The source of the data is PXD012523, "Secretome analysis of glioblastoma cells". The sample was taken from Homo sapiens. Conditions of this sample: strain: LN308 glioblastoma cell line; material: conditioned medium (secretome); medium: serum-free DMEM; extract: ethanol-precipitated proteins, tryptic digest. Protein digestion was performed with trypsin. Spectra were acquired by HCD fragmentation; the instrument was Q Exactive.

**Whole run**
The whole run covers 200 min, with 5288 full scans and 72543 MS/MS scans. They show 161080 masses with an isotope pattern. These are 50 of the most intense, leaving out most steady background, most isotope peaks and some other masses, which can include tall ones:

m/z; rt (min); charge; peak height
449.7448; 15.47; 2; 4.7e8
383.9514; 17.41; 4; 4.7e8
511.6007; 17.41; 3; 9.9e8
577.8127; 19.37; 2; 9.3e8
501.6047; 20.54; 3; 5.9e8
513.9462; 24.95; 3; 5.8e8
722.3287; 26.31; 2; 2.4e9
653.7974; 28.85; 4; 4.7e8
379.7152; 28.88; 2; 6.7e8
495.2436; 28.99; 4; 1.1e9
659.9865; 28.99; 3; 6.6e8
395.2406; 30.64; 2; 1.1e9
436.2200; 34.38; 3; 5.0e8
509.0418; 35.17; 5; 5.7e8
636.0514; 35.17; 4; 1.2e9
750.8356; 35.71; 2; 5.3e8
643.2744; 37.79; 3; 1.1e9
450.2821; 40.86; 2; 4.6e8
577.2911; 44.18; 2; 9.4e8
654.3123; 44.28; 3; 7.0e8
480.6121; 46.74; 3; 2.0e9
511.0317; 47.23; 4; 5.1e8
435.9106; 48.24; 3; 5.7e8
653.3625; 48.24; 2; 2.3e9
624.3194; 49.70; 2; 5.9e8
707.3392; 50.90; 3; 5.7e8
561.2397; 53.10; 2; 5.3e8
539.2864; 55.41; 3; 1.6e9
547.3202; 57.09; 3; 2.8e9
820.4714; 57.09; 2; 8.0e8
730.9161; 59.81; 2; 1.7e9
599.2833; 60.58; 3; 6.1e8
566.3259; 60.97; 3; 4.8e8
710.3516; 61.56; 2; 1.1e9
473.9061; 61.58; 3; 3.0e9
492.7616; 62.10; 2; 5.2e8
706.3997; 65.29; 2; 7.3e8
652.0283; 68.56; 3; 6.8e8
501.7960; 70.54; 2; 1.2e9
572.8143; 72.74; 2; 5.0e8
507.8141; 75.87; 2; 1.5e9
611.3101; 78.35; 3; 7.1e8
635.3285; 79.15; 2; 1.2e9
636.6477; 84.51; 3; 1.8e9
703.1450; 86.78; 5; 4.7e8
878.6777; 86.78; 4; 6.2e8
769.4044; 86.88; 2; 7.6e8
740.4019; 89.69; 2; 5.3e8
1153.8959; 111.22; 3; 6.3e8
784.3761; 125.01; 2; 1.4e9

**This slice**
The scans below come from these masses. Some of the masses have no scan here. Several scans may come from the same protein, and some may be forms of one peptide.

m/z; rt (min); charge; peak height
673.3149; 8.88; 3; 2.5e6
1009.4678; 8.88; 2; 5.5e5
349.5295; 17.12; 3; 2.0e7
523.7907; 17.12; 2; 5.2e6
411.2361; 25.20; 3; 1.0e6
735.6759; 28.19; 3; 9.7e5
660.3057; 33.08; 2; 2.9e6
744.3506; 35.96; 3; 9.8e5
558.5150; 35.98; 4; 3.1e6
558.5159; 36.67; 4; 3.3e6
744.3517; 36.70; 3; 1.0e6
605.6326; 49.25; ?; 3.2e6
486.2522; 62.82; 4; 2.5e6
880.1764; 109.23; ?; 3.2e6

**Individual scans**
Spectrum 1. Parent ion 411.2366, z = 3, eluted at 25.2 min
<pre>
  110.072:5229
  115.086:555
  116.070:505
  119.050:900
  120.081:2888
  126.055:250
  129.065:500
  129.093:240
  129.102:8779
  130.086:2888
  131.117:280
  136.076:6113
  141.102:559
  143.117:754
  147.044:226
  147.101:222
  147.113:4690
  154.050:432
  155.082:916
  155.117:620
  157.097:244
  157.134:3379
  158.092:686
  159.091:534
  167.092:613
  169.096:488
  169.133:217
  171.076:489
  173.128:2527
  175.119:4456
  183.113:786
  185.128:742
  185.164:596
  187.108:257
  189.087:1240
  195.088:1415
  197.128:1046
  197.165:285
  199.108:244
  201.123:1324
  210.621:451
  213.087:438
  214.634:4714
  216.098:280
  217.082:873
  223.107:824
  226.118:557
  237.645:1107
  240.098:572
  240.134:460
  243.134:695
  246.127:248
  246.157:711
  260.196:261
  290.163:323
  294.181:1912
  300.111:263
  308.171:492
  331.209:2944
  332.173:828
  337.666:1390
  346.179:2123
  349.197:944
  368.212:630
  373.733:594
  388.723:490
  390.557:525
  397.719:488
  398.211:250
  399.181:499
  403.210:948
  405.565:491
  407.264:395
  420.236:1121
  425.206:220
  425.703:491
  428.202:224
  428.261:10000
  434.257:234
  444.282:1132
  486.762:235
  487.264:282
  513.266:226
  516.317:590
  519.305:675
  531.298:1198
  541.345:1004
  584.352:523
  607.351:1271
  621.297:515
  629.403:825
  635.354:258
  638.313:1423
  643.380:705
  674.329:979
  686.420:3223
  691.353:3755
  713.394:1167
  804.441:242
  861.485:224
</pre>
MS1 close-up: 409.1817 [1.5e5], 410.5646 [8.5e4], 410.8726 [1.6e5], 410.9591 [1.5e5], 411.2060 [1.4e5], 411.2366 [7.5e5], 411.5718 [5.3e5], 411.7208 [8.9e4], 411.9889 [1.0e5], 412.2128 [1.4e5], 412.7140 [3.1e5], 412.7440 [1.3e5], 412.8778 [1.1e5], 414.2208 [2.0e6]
ID: (+26.02)-KGHAVGDIPGVR
Match confidence: 0.35
Source protein: Small ribosomal subunit protein uS12 (RPS23, P62266), if the peptide is right
Fragment ions: {"110.07": "imm(H)", "155.12": "b1", "158.09": "y1-NH3", "175.12": "y1", "210.62": "b4^2", "214.63": "y4^2", "308.17": "internal HAV", "331.21": "y3", "332.17": "b3-NH3", "337.67": "b7-NH3^2", "346.18": "b7^2", "349.20": "b3", "403.21": "b4-NH3", "420.24": "b4", "428.26": "y4", "519.31": "b5", "541.35": "y5", "674.33": "b7-NH3", "691.35": "b7", "713.39": "y7", "804.44": "b8"}

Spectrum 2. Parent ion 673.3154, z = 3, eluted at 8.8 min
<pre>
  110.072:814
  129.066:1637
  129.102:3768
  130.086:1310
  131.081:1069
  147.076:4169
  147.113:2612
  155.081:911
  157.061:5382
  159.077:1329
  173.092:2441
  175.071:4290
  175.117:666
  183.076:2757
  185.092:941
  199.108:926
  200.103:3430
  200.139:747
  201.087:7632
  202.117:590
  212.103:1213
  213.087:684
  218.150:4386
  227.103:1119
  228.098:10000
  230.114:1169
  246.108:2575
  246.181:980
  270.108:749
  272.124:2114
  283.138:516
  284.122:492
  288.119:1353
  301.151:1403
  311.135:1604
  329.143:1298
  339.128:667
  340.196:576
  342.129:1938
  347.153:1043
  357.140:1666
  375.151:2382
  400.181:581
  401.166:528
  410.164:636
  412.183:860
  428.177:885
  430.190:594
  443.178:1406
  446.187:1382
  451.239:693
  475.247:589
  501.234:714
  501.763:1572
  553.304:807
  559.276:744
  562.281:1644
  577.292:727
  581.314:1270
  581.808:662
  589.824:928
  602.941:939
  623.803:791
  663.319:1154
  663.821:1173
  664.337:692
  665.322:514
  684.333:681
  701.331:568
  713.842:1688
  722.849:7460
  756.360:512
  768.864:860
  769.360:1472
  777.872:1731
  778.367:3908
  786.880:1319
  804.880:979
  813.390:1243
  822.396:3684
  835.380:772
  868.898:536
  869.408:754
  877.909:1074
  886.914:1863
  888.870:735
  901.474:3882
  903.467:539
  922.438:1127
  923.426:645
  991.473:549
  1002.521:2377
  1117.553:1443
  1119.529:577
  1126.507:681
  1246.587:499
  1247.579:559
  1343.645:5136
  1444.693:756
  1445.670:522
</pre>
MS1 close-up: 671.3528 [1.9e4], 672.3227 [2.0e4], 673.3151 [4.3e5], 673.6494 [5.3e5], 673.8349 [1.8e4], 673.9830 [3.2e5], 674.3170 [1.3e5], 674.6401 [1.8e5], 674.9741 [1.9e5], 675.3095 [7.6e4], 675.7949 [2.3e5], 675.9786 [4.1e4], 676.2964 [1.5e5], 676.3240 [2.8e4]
ID: SSAEAQTPEDTPNKSGAEAK
Match confidence: 0.99
Source protein: Trans-Golgi network integral membrane protein 2 (TGOLN2, O43493)
Fragment ions: {"129.07": "internal GA", "129.10": "y1-H2O", "130.09": "y1-NH3", "131.08": "internal SA-CO", "147.08": "a2", "147.11": "y1", "157.06": "b2-H2O", "159.08": "internal SA", "173.09": "internal AE-CO", "175.07": "b2", "183.08": "internal AE-H2O", "199.11": "internal TP", "200.10": "internal AQ", "200.14": "y2-H2O", "201.09": "internal AE", "202.12": "internal QT-CO", "212.10": "internal PN", "218.15": "y2", "227.10": "internal PE", "228.10": "b3-H2O", "230.11": "internal QT", "246.11": "b3", "270.11": "internal SAE-H2O", "272.12": "internal AEA", "283.14": "internal AQT-H2O", "288.12": "internal SAE", "301.15": "internal AQT", "311.14": "internal EAQ-H2O", "329.14": "internal EAQ", "340.20": "internal PNK", "342.13": "internal PED", "347.15": "a4", "357.14": "b4-H2O", "375.15": "b4", "400.18": "internal AEAQ", "428.18": "b5-H2O", "430.19": "internal EAQT", "443.18": "internal TPED", "446.19": "b5", "451.24": "y9^2", "475.25": "y5", "501.76": "y10^2", "559.28": "y11^2", "562.28": "y6", "623.80": "y12^2", "663.32": "y13-H2O^2", "663.82": "y13-H2O^2 13C", "713.84": "y14-H2O^2", "722.85": "y14^2", "777.87": "y15-H2O^2", "778.37": "y15-NH3^2", "786.88": "y15^2", "813.39": "y16-H2O^2", "822.40": "y16^2", "877.91": "y17-H2O^2", "886.91": "y17^2", "901.47": "y9", "922.44": "y18^2", "1002.52": "y10", "1117.55": "y11", "1246.59": "y12", "1343.65": "y13", "1444.69": "y14"}

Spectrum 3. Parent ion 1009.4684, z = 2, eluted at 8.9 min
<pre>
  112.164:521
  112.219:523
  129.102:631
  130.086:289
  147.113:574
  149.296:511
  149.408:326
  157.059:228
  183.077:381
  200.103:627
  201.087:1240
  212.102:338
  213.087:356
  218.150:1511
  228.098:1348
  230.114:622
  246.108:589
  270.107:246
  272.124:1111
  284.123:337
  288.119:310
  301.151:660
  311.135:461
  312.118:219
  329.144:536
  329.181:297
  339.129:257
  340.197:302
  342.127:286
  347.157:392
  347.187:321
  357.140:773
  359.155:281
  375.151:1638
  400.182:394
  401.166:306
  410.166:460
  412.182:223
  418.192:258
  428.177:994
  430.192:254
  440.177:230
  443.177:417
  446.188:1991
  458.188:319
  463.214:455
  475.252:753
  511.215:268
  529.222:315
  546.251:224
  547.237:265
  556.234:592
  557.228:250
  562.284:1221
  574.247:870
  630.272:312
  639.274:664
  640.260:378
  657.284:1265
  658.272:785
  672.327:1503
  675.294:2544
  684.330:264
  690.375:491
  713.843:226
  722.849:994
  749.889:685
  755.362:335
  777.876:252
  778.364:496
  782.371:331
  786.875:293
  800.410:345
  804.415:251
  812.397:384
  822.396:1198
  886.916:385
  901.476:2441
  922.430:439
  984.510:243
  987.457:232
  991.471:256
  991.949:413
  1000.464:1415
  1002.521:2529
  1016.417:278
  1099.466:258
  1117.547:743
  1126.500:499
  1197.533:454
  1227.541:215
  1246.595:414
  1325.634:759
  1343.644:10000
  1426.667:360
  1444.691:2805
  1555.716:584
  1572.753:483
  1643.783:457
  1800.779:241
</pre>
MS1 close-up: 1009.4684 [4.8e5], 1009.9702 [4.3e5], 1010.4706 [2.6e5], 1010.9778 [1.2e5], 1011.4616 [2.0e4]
The same neutral mass as scan 2, at another charge and at about the same time. Shared peaks include that scan's y12, y13, y14, y14^2, y15^2, y16^2, y17^2 and y18^2.
ID: SSAEAQTPEDTPNKSGAEAK
Match confidence: 0.99
Source protein: Trans-Golgi network integral membrane protein 2 (TGOLN2, O43493)
Fragment ions: {"129.10": "y1-H2O", "130.09": "y1-NH3", "147.11": "y1", "157.06": "b2-H2O", "183.08": "internal AE-H2O", "200.10": "internal AQ", "201.09": "internal AE", "212.10": "internal PN", "218.15": "y2", "228.10": "b3-H2O", "230.11": "internal QT", "246.11": "b3", "270.11": "internal SAE-H2O", "272.12": "internal AEA", "288.12": "internal SAE", "301.15": "internal AQT", "311.14": "internal EAQ-H2O", "329.14": "internal EAQ", "329.18": "y3-H2O", "340.20": "internal PNK", "342.13": "internal PED", "347.16": "a4", "357.14": "b4-H2O", "359.16": "internal SAEA", "375.15": "b4", "400.18": "internal AEAQ", "418.19": "a5", "428.18": "b5-H2O", "430.19": "internal EAQT", "443.18": "internal TPED", "446.19": "b5", "475.25": "y5", "546.25": "a6", "556.23": "b6-H2O", "562.28": "y6", "574.25": "b6", "657.28": "b7-H2O", "658.27": "b7-NH3", "672.33": "y13^2", "675.29": "b7", "690.38": "y7", "713.84": "y14-H2O^2", "722.85": "y14^2", "777.88": "y15-H2O^2", "778.36": "y15-NH3^2", "786.88": "y15^2", "804.42": "y8", "822.40": "y16^2", "886.92": "y17^2", "901.48": "y9", "922.43": "y18^2", "984.51": "y10-H2O", "1000.46": "p-H2O^2", "1002.52": "y10", "1016.42": "b10", "1099.47": "b11-H2O", "1117.55": "y11", "1246.60": "y12", "1325.63": "y13-H2O", "1343.64": "y13", "1426.67": "y14-H2O", "1444.69": "y14", "1555.72": "y15-NH3", "1572.75": "y15", "1643.78": "y16", "1800.78": "b18"}

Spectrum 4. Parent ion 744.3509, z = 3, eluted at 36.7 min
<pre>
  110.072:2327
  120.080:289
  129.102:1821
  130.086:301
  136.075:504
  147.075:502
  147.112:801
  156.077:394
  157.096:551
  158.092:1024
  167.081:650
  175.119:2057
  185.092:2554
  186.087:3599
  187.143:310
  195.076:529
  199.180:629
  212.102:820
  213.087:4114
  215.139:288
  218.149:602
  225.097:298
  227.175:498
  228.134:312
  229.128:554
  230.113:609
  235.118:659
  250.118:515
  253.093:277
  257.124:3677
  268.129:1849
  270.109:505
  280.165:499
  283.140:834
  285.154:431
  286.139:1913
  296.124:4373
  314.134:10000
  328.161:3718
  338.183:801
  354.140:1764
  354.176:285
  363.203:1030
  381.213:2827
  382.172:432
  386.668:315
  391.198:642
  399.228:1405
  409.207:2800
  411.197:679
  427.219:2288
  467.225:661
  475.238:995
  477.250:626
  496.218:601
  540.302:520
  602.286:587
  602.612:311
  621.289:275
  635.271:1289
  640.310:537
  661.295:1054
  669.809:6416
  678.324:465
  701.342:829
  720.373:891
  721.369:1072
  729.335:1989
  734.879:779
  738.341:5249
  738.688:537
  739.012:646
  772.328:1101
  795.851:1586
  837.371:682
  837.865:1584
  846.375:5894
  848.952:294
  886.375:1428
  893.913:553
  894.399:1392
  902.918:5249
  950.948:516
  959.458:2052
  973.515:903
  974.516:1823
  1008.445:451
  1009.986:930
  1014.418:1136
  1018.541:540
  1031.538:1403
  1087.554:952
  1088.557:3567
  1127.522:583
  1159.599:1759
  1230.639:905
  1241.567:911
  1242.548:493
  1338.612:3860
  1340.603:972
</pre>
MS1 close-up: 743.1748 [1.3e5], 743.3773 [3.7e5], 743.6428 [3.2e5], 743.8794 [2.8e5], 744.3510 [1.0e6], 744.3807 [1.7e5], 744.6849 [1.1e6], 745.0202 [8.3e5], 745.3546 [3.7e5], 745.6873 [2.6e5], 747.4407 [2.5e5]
ID: (+26.02)-EGTLITDHPNIQNHC(+57.02)HYR
Match confidence: 0.90
Source protein: Disintegrin and metalloproteinase domain-containing protein 9 (ADAM9, Q13443)
Fragment ions: {"110.07": "imm(H)", "136.08": "imm(Y)", "158.09": "y1-NH3", "175.12": "y1", "185.09": "a2", "187.14": "internal TL-CO", "195.08": "b2-H2O", "199.18": "internal LI-CO", "212.10": "internal PN", "213.09": "b2", "215.14": "internal TL", "225.10": "internal DH-CO", "227.18": "internal LI", "228.13": "internal NI", "235.12": "internal HP", "253.09": "internal DH", "286.14": "a3", "296.12": "b3-H2O", "314.13": "b3", "338.18": "y2", "354.14": "internal TDH", "386.67": "y5^2", "409.21": "b4-H2O", "427.22": "b4", "467.23": "internal ITDH", "475.24": "y3", "540.30": "b5", "621.29": "y9^2", "635.27": "y4", "661.30": "y10-NH3^2", "669.81": "y10^2", "738.34": "y11^2", "772.33": "y5", "795.85": "y12^2", "837.37": "y13-H2O^2", "837.87": "y13-NH3^2", "846.38": "y13^2", "886.38": "y6", "893.91": "y14-H2O^2", "894.40": "y14-NH3^2", "902.92": "y14^2", "950.95": "y15-NH3^2", "959.46": "y15^2", "1009.99": "y16^2", "1127.52": "y8", "1241.57": "y9", "1338.61": "y10"}

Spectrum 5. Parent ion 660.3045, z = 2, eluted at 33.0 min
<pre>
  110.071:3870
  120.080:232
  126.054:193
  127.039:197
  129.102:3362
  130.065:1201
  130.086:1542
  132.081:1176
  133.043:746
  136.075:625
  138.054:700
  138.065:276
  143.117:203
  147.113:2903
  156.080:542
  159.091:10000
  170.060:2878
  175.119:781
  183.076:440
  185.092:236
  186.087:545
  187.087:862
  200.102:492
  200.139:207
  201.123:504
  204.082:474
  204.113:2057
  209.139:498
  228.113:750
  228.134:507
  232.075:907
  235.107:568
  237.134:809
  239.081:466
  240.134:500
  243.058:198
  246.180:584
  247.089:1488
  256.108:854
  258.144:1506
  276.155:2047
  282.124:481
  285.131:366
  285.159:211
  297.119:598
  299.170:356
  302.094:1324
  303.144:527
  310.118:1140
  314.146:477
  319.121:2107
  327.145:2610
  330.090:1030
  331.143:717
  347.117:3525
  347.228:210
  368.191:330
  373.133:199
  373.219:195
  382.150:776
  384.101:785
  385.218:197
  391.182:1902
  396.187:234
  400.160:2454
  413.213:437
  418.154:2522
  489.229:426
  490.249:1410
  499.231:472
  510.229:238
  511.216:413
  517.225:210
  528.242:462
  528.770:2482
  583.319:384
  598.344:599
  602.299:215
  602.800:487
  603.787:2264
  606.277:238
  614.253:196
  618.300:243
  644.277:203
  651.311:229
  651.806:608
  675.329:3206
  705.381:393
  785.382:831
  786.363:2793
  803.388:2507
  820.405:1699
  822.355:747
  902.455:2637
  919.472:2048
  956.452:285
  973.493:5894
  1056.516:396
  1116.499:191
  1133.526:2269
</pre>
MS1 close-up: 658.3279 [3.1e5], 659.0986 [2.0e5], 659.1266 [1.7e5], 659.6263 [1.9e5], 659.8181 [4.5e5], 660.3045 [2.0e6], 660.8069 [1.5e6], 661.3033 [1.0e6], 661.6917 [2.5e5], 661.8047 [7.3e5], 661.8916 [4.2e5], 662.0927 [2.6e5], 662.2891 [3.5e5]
ID: WC(+57.02)AVQGQVDEK
Match confidence: 0.99
Source protein: UL16-binding protein 2 (ULBP2, Q9BZM5) (or a close relative)
Fragment ions: {"129.10": "y1-H2O", "130.09": "y1-NH3", "133.04": "imm(C(cam))", "147.11": "y1", "159.09": "imm(W)", "186.09": "internal QG", "200.14": "internal VQ-CO", "228.13": "internal VQ", "232.08": "internal C(+57.02)A", "258.14": "y2-H2O", "276.16": "y2", "299.17": "internal AVQ", "314.15": "internal QGQ", "319.12": "a2", "331.14": "internal C(+57.02)AV", "347.12": "b2", "391.18": "y3", "413.21": "internal VQGQ", "418.15": "b3", "489.23": "a4", "490.25": "y4", "517.23": "b4", "675.33": "y6", "785.38": "y7-H2O", "786.36": "y7-NH3", "803.39": "y7", "902.46": "y8", "973.49": "y9", "1116.50": "y10-NH3", "1133.53": "y10"}
Another precursor seems to contribute: DFHVDEQTTVK, charge 2, m/z 659.82; its peaks: y2 246.18, y3 347.23, b3 400.16, b4 499.23, b5 614.25, y6 705.38, y7 820.41, y8 919.47

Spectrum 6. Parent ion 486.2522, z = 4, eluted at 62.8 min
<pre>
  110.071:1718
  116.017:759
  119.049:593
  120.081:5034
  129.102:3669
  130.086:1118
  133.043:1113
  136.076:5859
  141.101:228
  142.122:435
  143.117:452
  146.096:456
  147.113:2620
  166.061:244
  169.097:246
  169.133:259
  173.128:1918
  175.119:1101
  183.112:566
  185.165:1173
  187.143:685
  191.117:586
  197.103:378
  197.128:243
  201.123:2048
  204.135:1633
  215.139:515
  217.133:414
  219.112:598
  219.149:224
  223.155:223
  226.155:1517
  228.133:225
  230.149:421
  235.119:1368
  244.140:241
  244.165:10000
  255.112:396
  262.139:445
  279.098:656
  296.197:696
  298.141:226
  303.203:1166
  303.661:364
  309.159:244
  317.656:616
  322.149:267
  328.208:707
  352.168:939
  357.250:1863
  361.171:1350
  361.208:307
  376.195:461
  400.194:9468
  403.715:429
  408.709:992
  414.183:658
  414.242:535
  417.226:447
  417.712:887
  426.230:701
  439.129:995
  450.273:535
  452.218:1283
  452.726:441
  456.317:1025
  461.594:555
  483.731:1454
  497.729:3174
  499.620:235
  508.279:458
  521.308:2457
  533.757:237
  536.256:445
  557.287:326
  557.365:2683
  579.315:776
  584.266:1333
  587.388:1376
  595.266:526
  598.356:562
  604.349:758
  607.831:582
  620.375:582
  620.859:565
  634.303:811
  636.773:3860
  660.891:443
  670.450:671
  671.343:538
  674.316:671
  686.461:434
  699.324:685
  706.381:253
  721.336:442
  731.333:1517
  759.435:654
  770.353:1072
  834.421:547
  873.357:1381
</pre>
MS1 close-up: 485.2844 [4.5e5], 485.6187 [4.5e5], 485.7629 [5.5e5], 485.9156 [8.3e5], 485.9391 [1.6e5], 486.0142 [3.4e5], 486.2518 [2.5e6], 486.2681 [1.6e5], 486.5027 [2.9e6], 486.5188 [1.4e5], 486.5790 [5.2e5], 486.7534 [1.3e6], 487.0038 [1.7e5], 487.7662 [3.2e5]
ID: GRADPHSLC(+57.02)YDITVIPK
Match confidence: 0.99
Source protein: UL16-binding protein 2 (ULBP2, Q9BZM5)
Fragment ions: {"110.07": "imm(H)", "129.10": "y1-H2O", "130.09": "y1-NH3", "133.04": "imm(C(cam))", "136.08": "imm(Y)", "147.11": "y1", "173.13": "internal SL-CO", "183.11": "internal SL-H2O", "187.14": "internal IT-CO", "197.10": "b2-NH3", "197.13": "internal IT-H2O", "201.12": "internal SL", "215.14": "internal IT", "226.16": "y2-H2O", "235.12": "internal PH", "244.17": "y2", "279.10": "internal YD", "317.66": "b6^2", "322.15": "internal PHS", "352.17": "b7-H2O^2", "357.25": "y3", "361.17": "b7^2", "400.19": "b4", "408.71": "b8-H2O^2", "417.71": "b8^2", "439.13": "internal C(+57.02)YD", "456.32": "y4", "497.73": "b9^2", "557.37": "y5", "595.27": "internal PHSLC(+57.02)", "634.30": "b6", "636.77": "b11^2", "670.45": "y6", "721.34": "b7", "834.42": "b8"}

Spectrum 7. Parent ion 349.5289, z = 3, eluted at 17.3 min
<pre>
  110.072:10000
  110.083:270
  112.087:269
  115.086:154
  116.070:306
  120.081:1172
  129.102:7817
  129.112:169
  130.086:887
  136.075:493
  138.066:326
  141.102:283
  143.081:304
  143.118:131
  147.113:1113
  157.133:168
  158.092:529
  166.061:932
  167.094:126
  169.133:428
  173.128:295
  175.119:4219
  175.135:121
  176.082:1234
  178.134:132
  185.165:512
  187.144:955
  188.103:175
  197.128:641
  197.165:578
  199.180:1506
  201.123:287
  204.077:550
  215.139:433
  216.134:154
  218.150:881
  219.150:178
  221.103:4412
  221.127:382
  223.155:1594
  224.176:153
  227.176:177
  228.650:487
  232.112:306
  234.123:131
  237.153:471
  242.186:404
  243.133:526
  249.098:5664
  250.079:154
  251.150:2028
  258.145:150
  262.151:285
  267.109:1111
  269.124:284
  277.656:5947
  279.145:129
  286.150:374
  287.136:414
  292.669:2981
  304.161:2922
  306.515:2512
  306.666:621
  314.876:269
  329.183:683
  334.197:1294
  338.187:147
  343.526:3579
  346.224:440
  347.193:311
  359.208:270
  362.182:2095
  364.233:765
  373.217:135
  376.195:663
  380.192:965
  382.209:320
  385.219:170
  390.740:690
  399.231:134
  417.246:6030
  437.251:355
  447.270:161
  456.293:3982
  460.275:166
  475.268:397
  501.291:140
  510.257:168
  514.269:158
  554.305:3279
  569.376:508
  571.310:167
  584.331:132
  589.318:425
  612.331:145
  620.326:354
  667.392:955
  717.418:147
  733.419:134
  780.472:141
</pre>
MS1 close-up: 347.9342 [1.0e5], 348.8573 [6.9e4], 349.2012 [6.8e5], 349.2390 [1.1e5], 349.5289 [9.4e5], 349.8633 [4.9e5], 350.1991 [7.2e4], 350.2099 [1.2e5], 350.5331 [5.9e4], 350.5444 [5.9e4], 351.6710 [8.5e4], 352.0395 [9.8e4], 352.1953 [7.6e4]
ID: EHIIHLER
Match confidence: 0.99
Source protein: Disintegrin and metalloproteinase domain-containing protein 9 (ADAM9, Q13443)
Fragment ions: {"110.07": "imm(H)", "112.09": "imm(R-NH3)", "158.09": "y1-NH3", "175.12": "y1", "199.18": "internal II-CO", "215.14": "internal LE-CO", "223.16": "internal HI-CO", "227.18": "internal II", "243.13": "internal LE", "249.10": "b2-H2O", "251.15": "internal HI", "267.11": "b2", "277.66": "y4^2", "286.15": "y2-H2O", "287.14": "y2-NH3", "304.16": "y2", "306.52": "y7^3", "306.67": "b5-H2O^2", "334.20": "y5^2", "343.53": "p-H2O^3", "362.18": "b3-H2O", "364.23": "internal HII", "380.19": "b3", "390.74": "y6^2", "399.23": "y3-H2O", "417.25": "y3", "475.27": "b4-H2O", "501.29": "internal HIIH", "554.31": "y4", "612.33": "b5-H2O", "667.39": "y5", "780.47": "y6"}

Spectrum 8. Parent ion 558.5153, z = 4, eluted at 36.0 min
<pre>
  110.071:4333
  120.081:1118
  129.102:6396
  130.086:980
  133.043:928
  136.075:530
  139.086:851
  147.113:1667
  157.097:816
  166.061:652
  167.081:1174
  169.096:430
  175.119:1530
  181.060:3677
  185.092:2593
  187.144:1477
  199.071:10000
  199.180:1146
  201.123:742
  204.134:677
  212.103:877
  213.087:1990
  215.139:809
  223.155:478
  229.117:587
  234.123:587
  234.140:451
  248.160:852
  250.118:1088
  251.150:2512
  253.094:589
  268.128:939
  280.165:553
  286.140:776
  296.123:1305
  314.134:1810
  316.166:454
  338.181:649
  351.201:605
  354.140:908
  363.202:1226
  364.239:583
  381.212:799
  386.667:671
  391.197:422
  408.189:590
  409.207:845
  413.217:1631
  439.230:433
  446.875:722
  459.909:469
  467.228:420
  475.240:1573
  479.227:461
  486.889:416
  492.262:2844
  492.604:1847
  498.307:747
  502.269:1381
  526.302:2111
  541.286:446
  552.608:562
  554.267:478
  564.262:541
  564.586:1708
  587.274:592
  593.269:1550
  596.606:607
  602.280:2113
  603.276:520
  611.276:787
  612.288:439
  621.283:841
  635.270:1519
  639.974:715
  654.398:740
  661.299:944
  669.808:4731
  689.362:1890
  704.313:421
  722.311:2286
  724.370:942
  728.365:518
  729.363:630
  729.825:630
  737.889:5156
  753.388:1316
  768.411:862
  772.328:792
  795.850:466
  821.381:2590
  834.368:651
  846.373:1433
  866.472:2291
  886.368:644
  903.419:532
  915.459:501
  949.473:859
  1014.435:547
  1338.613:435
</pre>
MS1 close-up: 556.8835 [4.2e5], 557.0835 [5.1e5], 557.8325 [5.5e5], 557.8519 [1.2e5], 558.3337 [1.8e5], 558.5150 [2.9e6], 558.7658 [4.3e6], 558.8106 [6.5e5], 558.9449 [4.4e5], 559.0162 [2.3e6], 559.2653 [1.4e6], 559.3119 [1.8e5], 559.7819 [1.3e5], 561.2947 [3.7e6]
The same neutral mass as scan 4, in a different charge state. Recurring here: that scan's y5, y5^2, y6, y9^2, y10, y10^2, y12^2 and y13^2.
ID: (+26.02)-EGTLITDHPNIQNHC(+57.02)HYR
Match confidence: 0.85
Source protein: Disintegrin and metalloproteinase domain-containing protein 9 (ADAM9, Q13443)
Fragment ions: {"110.07": "imm(H)", "133.04": "imm(C(cam))", "136.08": "imm(Y)", "175.12": "y1", "185.09": "a2", "213.09": "b2", "286.14": "a3", "296.12": "b3-H2O", "314.13": "b3", "338.18": "y2", "354.14": "internal TDH", "386.67": "y5^2", "409.21": "b4-H2O", "446.88": "y10^3", "467.23": "internal ITDH", "475.24": "y3", "564.26": "y8^2", "564.59": "y13^3", "602.28": "y14^3", "621.28": "y9^2", "635.27": "y4", "639.97": "y15^3", "661.30": "y10-NH3^2", "669.81": "y10^2", "729.83": "y11-NH3^2", "772.33": "y5", "795.85": "y12^2", "846.37": "y13^2", "886.37": "y6", "1014.44": "y7", "1338.61": "y10"}

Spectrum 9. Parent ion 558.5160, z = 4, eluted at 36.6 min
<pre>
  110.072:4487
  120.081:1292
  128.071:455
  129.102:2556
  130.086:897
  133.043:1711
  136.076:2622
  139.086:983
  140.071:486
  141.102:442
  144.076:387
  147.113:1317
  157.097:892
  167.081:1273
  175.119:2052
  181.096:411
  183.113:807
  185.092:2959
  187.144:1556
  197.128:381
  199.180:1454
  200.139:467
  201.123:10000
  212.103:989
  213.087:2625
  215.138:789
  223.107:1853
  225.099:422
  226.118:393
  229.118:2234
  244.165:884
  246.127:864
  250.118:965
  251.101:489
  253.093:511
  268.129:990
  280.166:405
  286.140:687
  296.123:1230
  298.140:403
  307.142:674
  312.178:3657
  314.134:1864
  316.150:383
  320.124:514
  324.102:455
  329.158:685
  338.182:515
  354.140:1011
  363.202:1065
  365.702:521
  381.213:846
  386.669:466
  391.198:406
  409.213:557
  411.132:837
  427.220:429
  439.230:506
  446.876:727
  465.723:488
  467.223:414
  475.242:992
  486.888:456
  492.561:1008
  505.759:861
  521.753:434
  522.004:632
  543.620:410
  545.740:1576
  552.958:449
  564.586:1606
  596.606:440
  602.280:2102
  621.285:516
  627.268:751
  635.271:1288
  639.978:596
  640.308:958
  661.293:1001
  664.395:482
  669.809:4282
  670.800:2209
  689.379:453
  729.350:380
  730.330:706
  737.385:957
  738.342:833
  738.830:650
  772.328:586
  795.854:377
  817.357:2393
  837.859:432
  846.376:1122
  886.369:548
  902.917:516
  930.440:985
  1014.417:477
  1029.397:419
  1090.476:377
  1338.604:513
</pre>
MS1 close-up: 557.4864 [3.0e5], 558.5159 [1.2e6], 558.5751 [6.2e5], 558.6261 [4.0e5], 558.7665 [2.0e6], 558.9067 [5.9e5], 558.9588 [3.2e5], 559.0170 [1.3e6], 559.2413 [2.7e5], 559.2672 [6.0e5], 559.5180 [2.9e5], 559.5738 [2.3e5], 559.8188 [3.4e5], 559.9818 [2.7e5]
Same precursor as scan 8. The peaks in common include scan 8's y10, y10^2, y10^3, y12^2, y13^2, y13^3, y14^3 and y15^3.
ID: (+26.02)-EGTLITDHPNIQNHC(+57.02)HYR
Match confidence: 0.85
Source protein: Disintegrin and metalloproteinase domain-containing protein 9 (ADAM9, Q13443)
Fragment ions: {"110.07": "imm(H)", "128.07": "a1", "133.04": "imm(C(cam))", "136.08": "imm(Y)", "175.12": "y1", "185.09": "a2", "213.09": "b2", "286.14": "a3", "296.12": "b3-H2O", "314.13": "b3", "338.18": "y2", "354.14": "internal TDH", "386.67": "y5^2", "409.21": "b4-H2O", "427.22": "b4", "446.88": "y10^3", "467.22": "internal ITDH", "475.24": "y3", "492.56": "y11^3", "564.59": "y13^3", "602.28": "y14^3", "621.29": "y9^2", "635.27": "y4", "639.98": "y15^3", "640.31": "y15^3 13C", "661.29": "y10-NH3^2", "669.81": "y10^2", "738.34": "y11^2", "772.33": "y5", "795.85": "y12^2", "837.86": "y13-NH3^2", "846.38": "y13^2", "886.37": "y6", "902.92": "y14^2", "1338.60": "y10"}

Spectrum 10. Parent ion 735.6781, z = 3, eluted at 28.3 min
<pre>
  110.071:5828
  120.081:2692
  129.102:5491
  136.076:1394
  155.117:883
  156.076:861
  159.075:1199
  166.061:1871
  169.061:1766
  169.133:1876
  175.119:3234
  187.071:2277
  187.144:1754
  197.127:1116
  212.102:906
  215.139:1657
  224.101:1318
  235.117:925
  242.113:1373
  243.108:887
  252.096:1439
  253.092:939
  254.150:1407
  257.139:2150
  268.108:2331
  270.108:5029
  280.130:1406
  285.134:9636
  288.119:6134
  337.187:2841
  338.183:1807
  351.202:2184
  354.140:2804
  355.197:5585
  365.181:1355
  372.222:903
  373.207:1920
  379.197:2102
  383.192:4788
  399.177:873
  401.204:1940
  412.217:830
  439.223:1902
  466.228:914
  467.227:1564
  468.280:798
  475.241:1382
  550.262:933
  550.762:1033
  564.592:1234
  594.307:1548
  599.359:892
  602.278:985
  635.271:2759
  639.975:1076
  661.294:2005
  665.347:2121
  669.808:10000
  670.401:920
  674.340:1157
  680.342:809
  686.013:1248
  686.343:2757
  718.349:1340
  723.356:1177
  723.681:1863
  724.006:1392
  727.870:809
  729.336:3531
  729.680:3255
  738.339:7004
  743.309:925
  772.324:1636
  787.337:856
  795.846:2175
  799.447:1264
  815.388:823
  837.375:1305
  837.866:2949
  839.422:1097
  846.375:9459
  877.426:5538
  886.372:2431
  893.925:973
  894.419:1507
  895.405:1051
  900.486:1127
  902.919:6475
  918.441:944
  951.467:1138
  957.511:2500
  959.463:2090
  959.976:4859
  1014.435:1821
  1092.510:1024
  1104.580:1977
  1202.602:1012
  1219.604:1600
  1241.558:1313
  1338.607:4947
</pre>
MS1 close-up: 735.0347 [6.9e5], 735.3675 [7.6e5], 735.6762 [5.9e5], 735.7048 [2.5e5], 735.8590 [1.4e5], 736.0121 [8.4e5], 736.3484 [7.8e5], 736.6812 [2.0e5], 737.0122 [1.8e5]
Relative to scan 4, this peptide measures about 26.02 Da lighter. The peaks in common include that scan's y9, y10, y10^2, y11^2, y12^2, y13^2, y14^2 and y15^2. Moved by the same mass: that scan's b2 to 187.07, b3 to 288.12, b4 to 401.20.
ID: EGTLITDHPNIQNHC(+57.02)HYR
Match confidence: 0.99
Source protein: Disintegrin and metalloproteinase domain-containing protein 9 (ADAM9, Q13443)
Fragment ions: {"110.07": "imm(H)", "136.08": "imm(Y)", "159.08": "a2", "169.06": "b2-H2O", "175.12": "y1", "187.07": "b2", "187.14": "internal TL-CO", "197.13": "internal TL-H2O", "212.10": "internal PN", "215.14": "internal TL", "235.12": "internal HP", "243.11": "internal QN", "253.09": "internal DH", "270.11": "b3-H2O", "288.12": "b3", "338.18": "y2", "354.14": "internal TDH", "373.21": "a4", "383.19": "b4-H2O", "401.20": "b4", "467.23": "internal ITDH", "475.24": "y3", "635.27": "y4", "639.98": "y15^3", "661.29": "y10-NH3^2", "669.81": "y10^2", "729.68": "p-H2O^3", "738.34": "y11^2", "772.32": "y5", "787.34": "y12-NH3^2", "795.85": "y12^2", "837.38": "y13-H2O^2", "837.87": "y13-NH3^2", "846.38": "y13^2", "886.37": "y6", "902.92": "y14^2", "959.46": "y15^2", "1014.44": "y7", "1241.56": "y9", "1338.61": "y10"}

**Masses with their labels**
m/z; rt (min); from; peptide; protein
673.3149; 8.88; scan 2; SSAEAQTPEDTPNKSGAEAK; TGOLN2
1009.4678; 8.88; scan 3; SSAEAQTPEDTPNKSGAEAK; TGOLN2
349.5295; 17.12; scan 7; EHIIHLER; ADAM9
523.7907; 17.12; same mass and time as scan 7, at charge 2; EHIIHLER; ADAM9
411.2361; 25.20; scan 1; (+26.02)-KGHAVGDIPGVR (only a guess); RPS23, if the peptide is right
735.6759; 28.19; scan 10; EGTLITDHPNIQNHC(+57.02)HYR; ADAM9
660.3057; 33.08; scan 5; WC(+57.02)AVQGQVDEK; ULBP2 (or a close relative)
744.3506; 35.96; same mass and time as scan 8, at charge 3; (+26.02)-EGTLITDHPNIQNHC(+57.02)HYR; ADAM9
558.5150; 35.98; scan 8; (+26.02)-EGTLITDHPNIQNHC(+57.02)HYR; ADAM9
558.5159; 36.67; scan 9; (+26.02)-EGTLITDHPNIQNHC(+57.02)HYR; ADAM9
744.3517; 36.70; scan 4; (+26.02)-EGTLITDHPNIQNHC(+57.02)HYR; ADAM9
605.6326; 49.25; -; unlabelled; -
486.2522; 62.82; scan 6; GRADPHSLC(+57.02)YDITVIPK; ULBP2
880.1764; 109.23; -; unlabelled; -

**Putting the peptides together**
- Scans 4, 7, 8, 9 and 10: 2 peptides of Disintegrin and metalloproteinase domain-containing protein 9 (ADAM9, Q13443). These scans cover residues 76-83 and 100-117 of its 819 residues.
- Scans 5 and 6: 2 peptides of UL16-binding protein 2 (ULBP2, Q9BZM5). These scans cover residues 26-42 and 49-59 of its 246 residues. 1 of the peptides could also come from a close relative.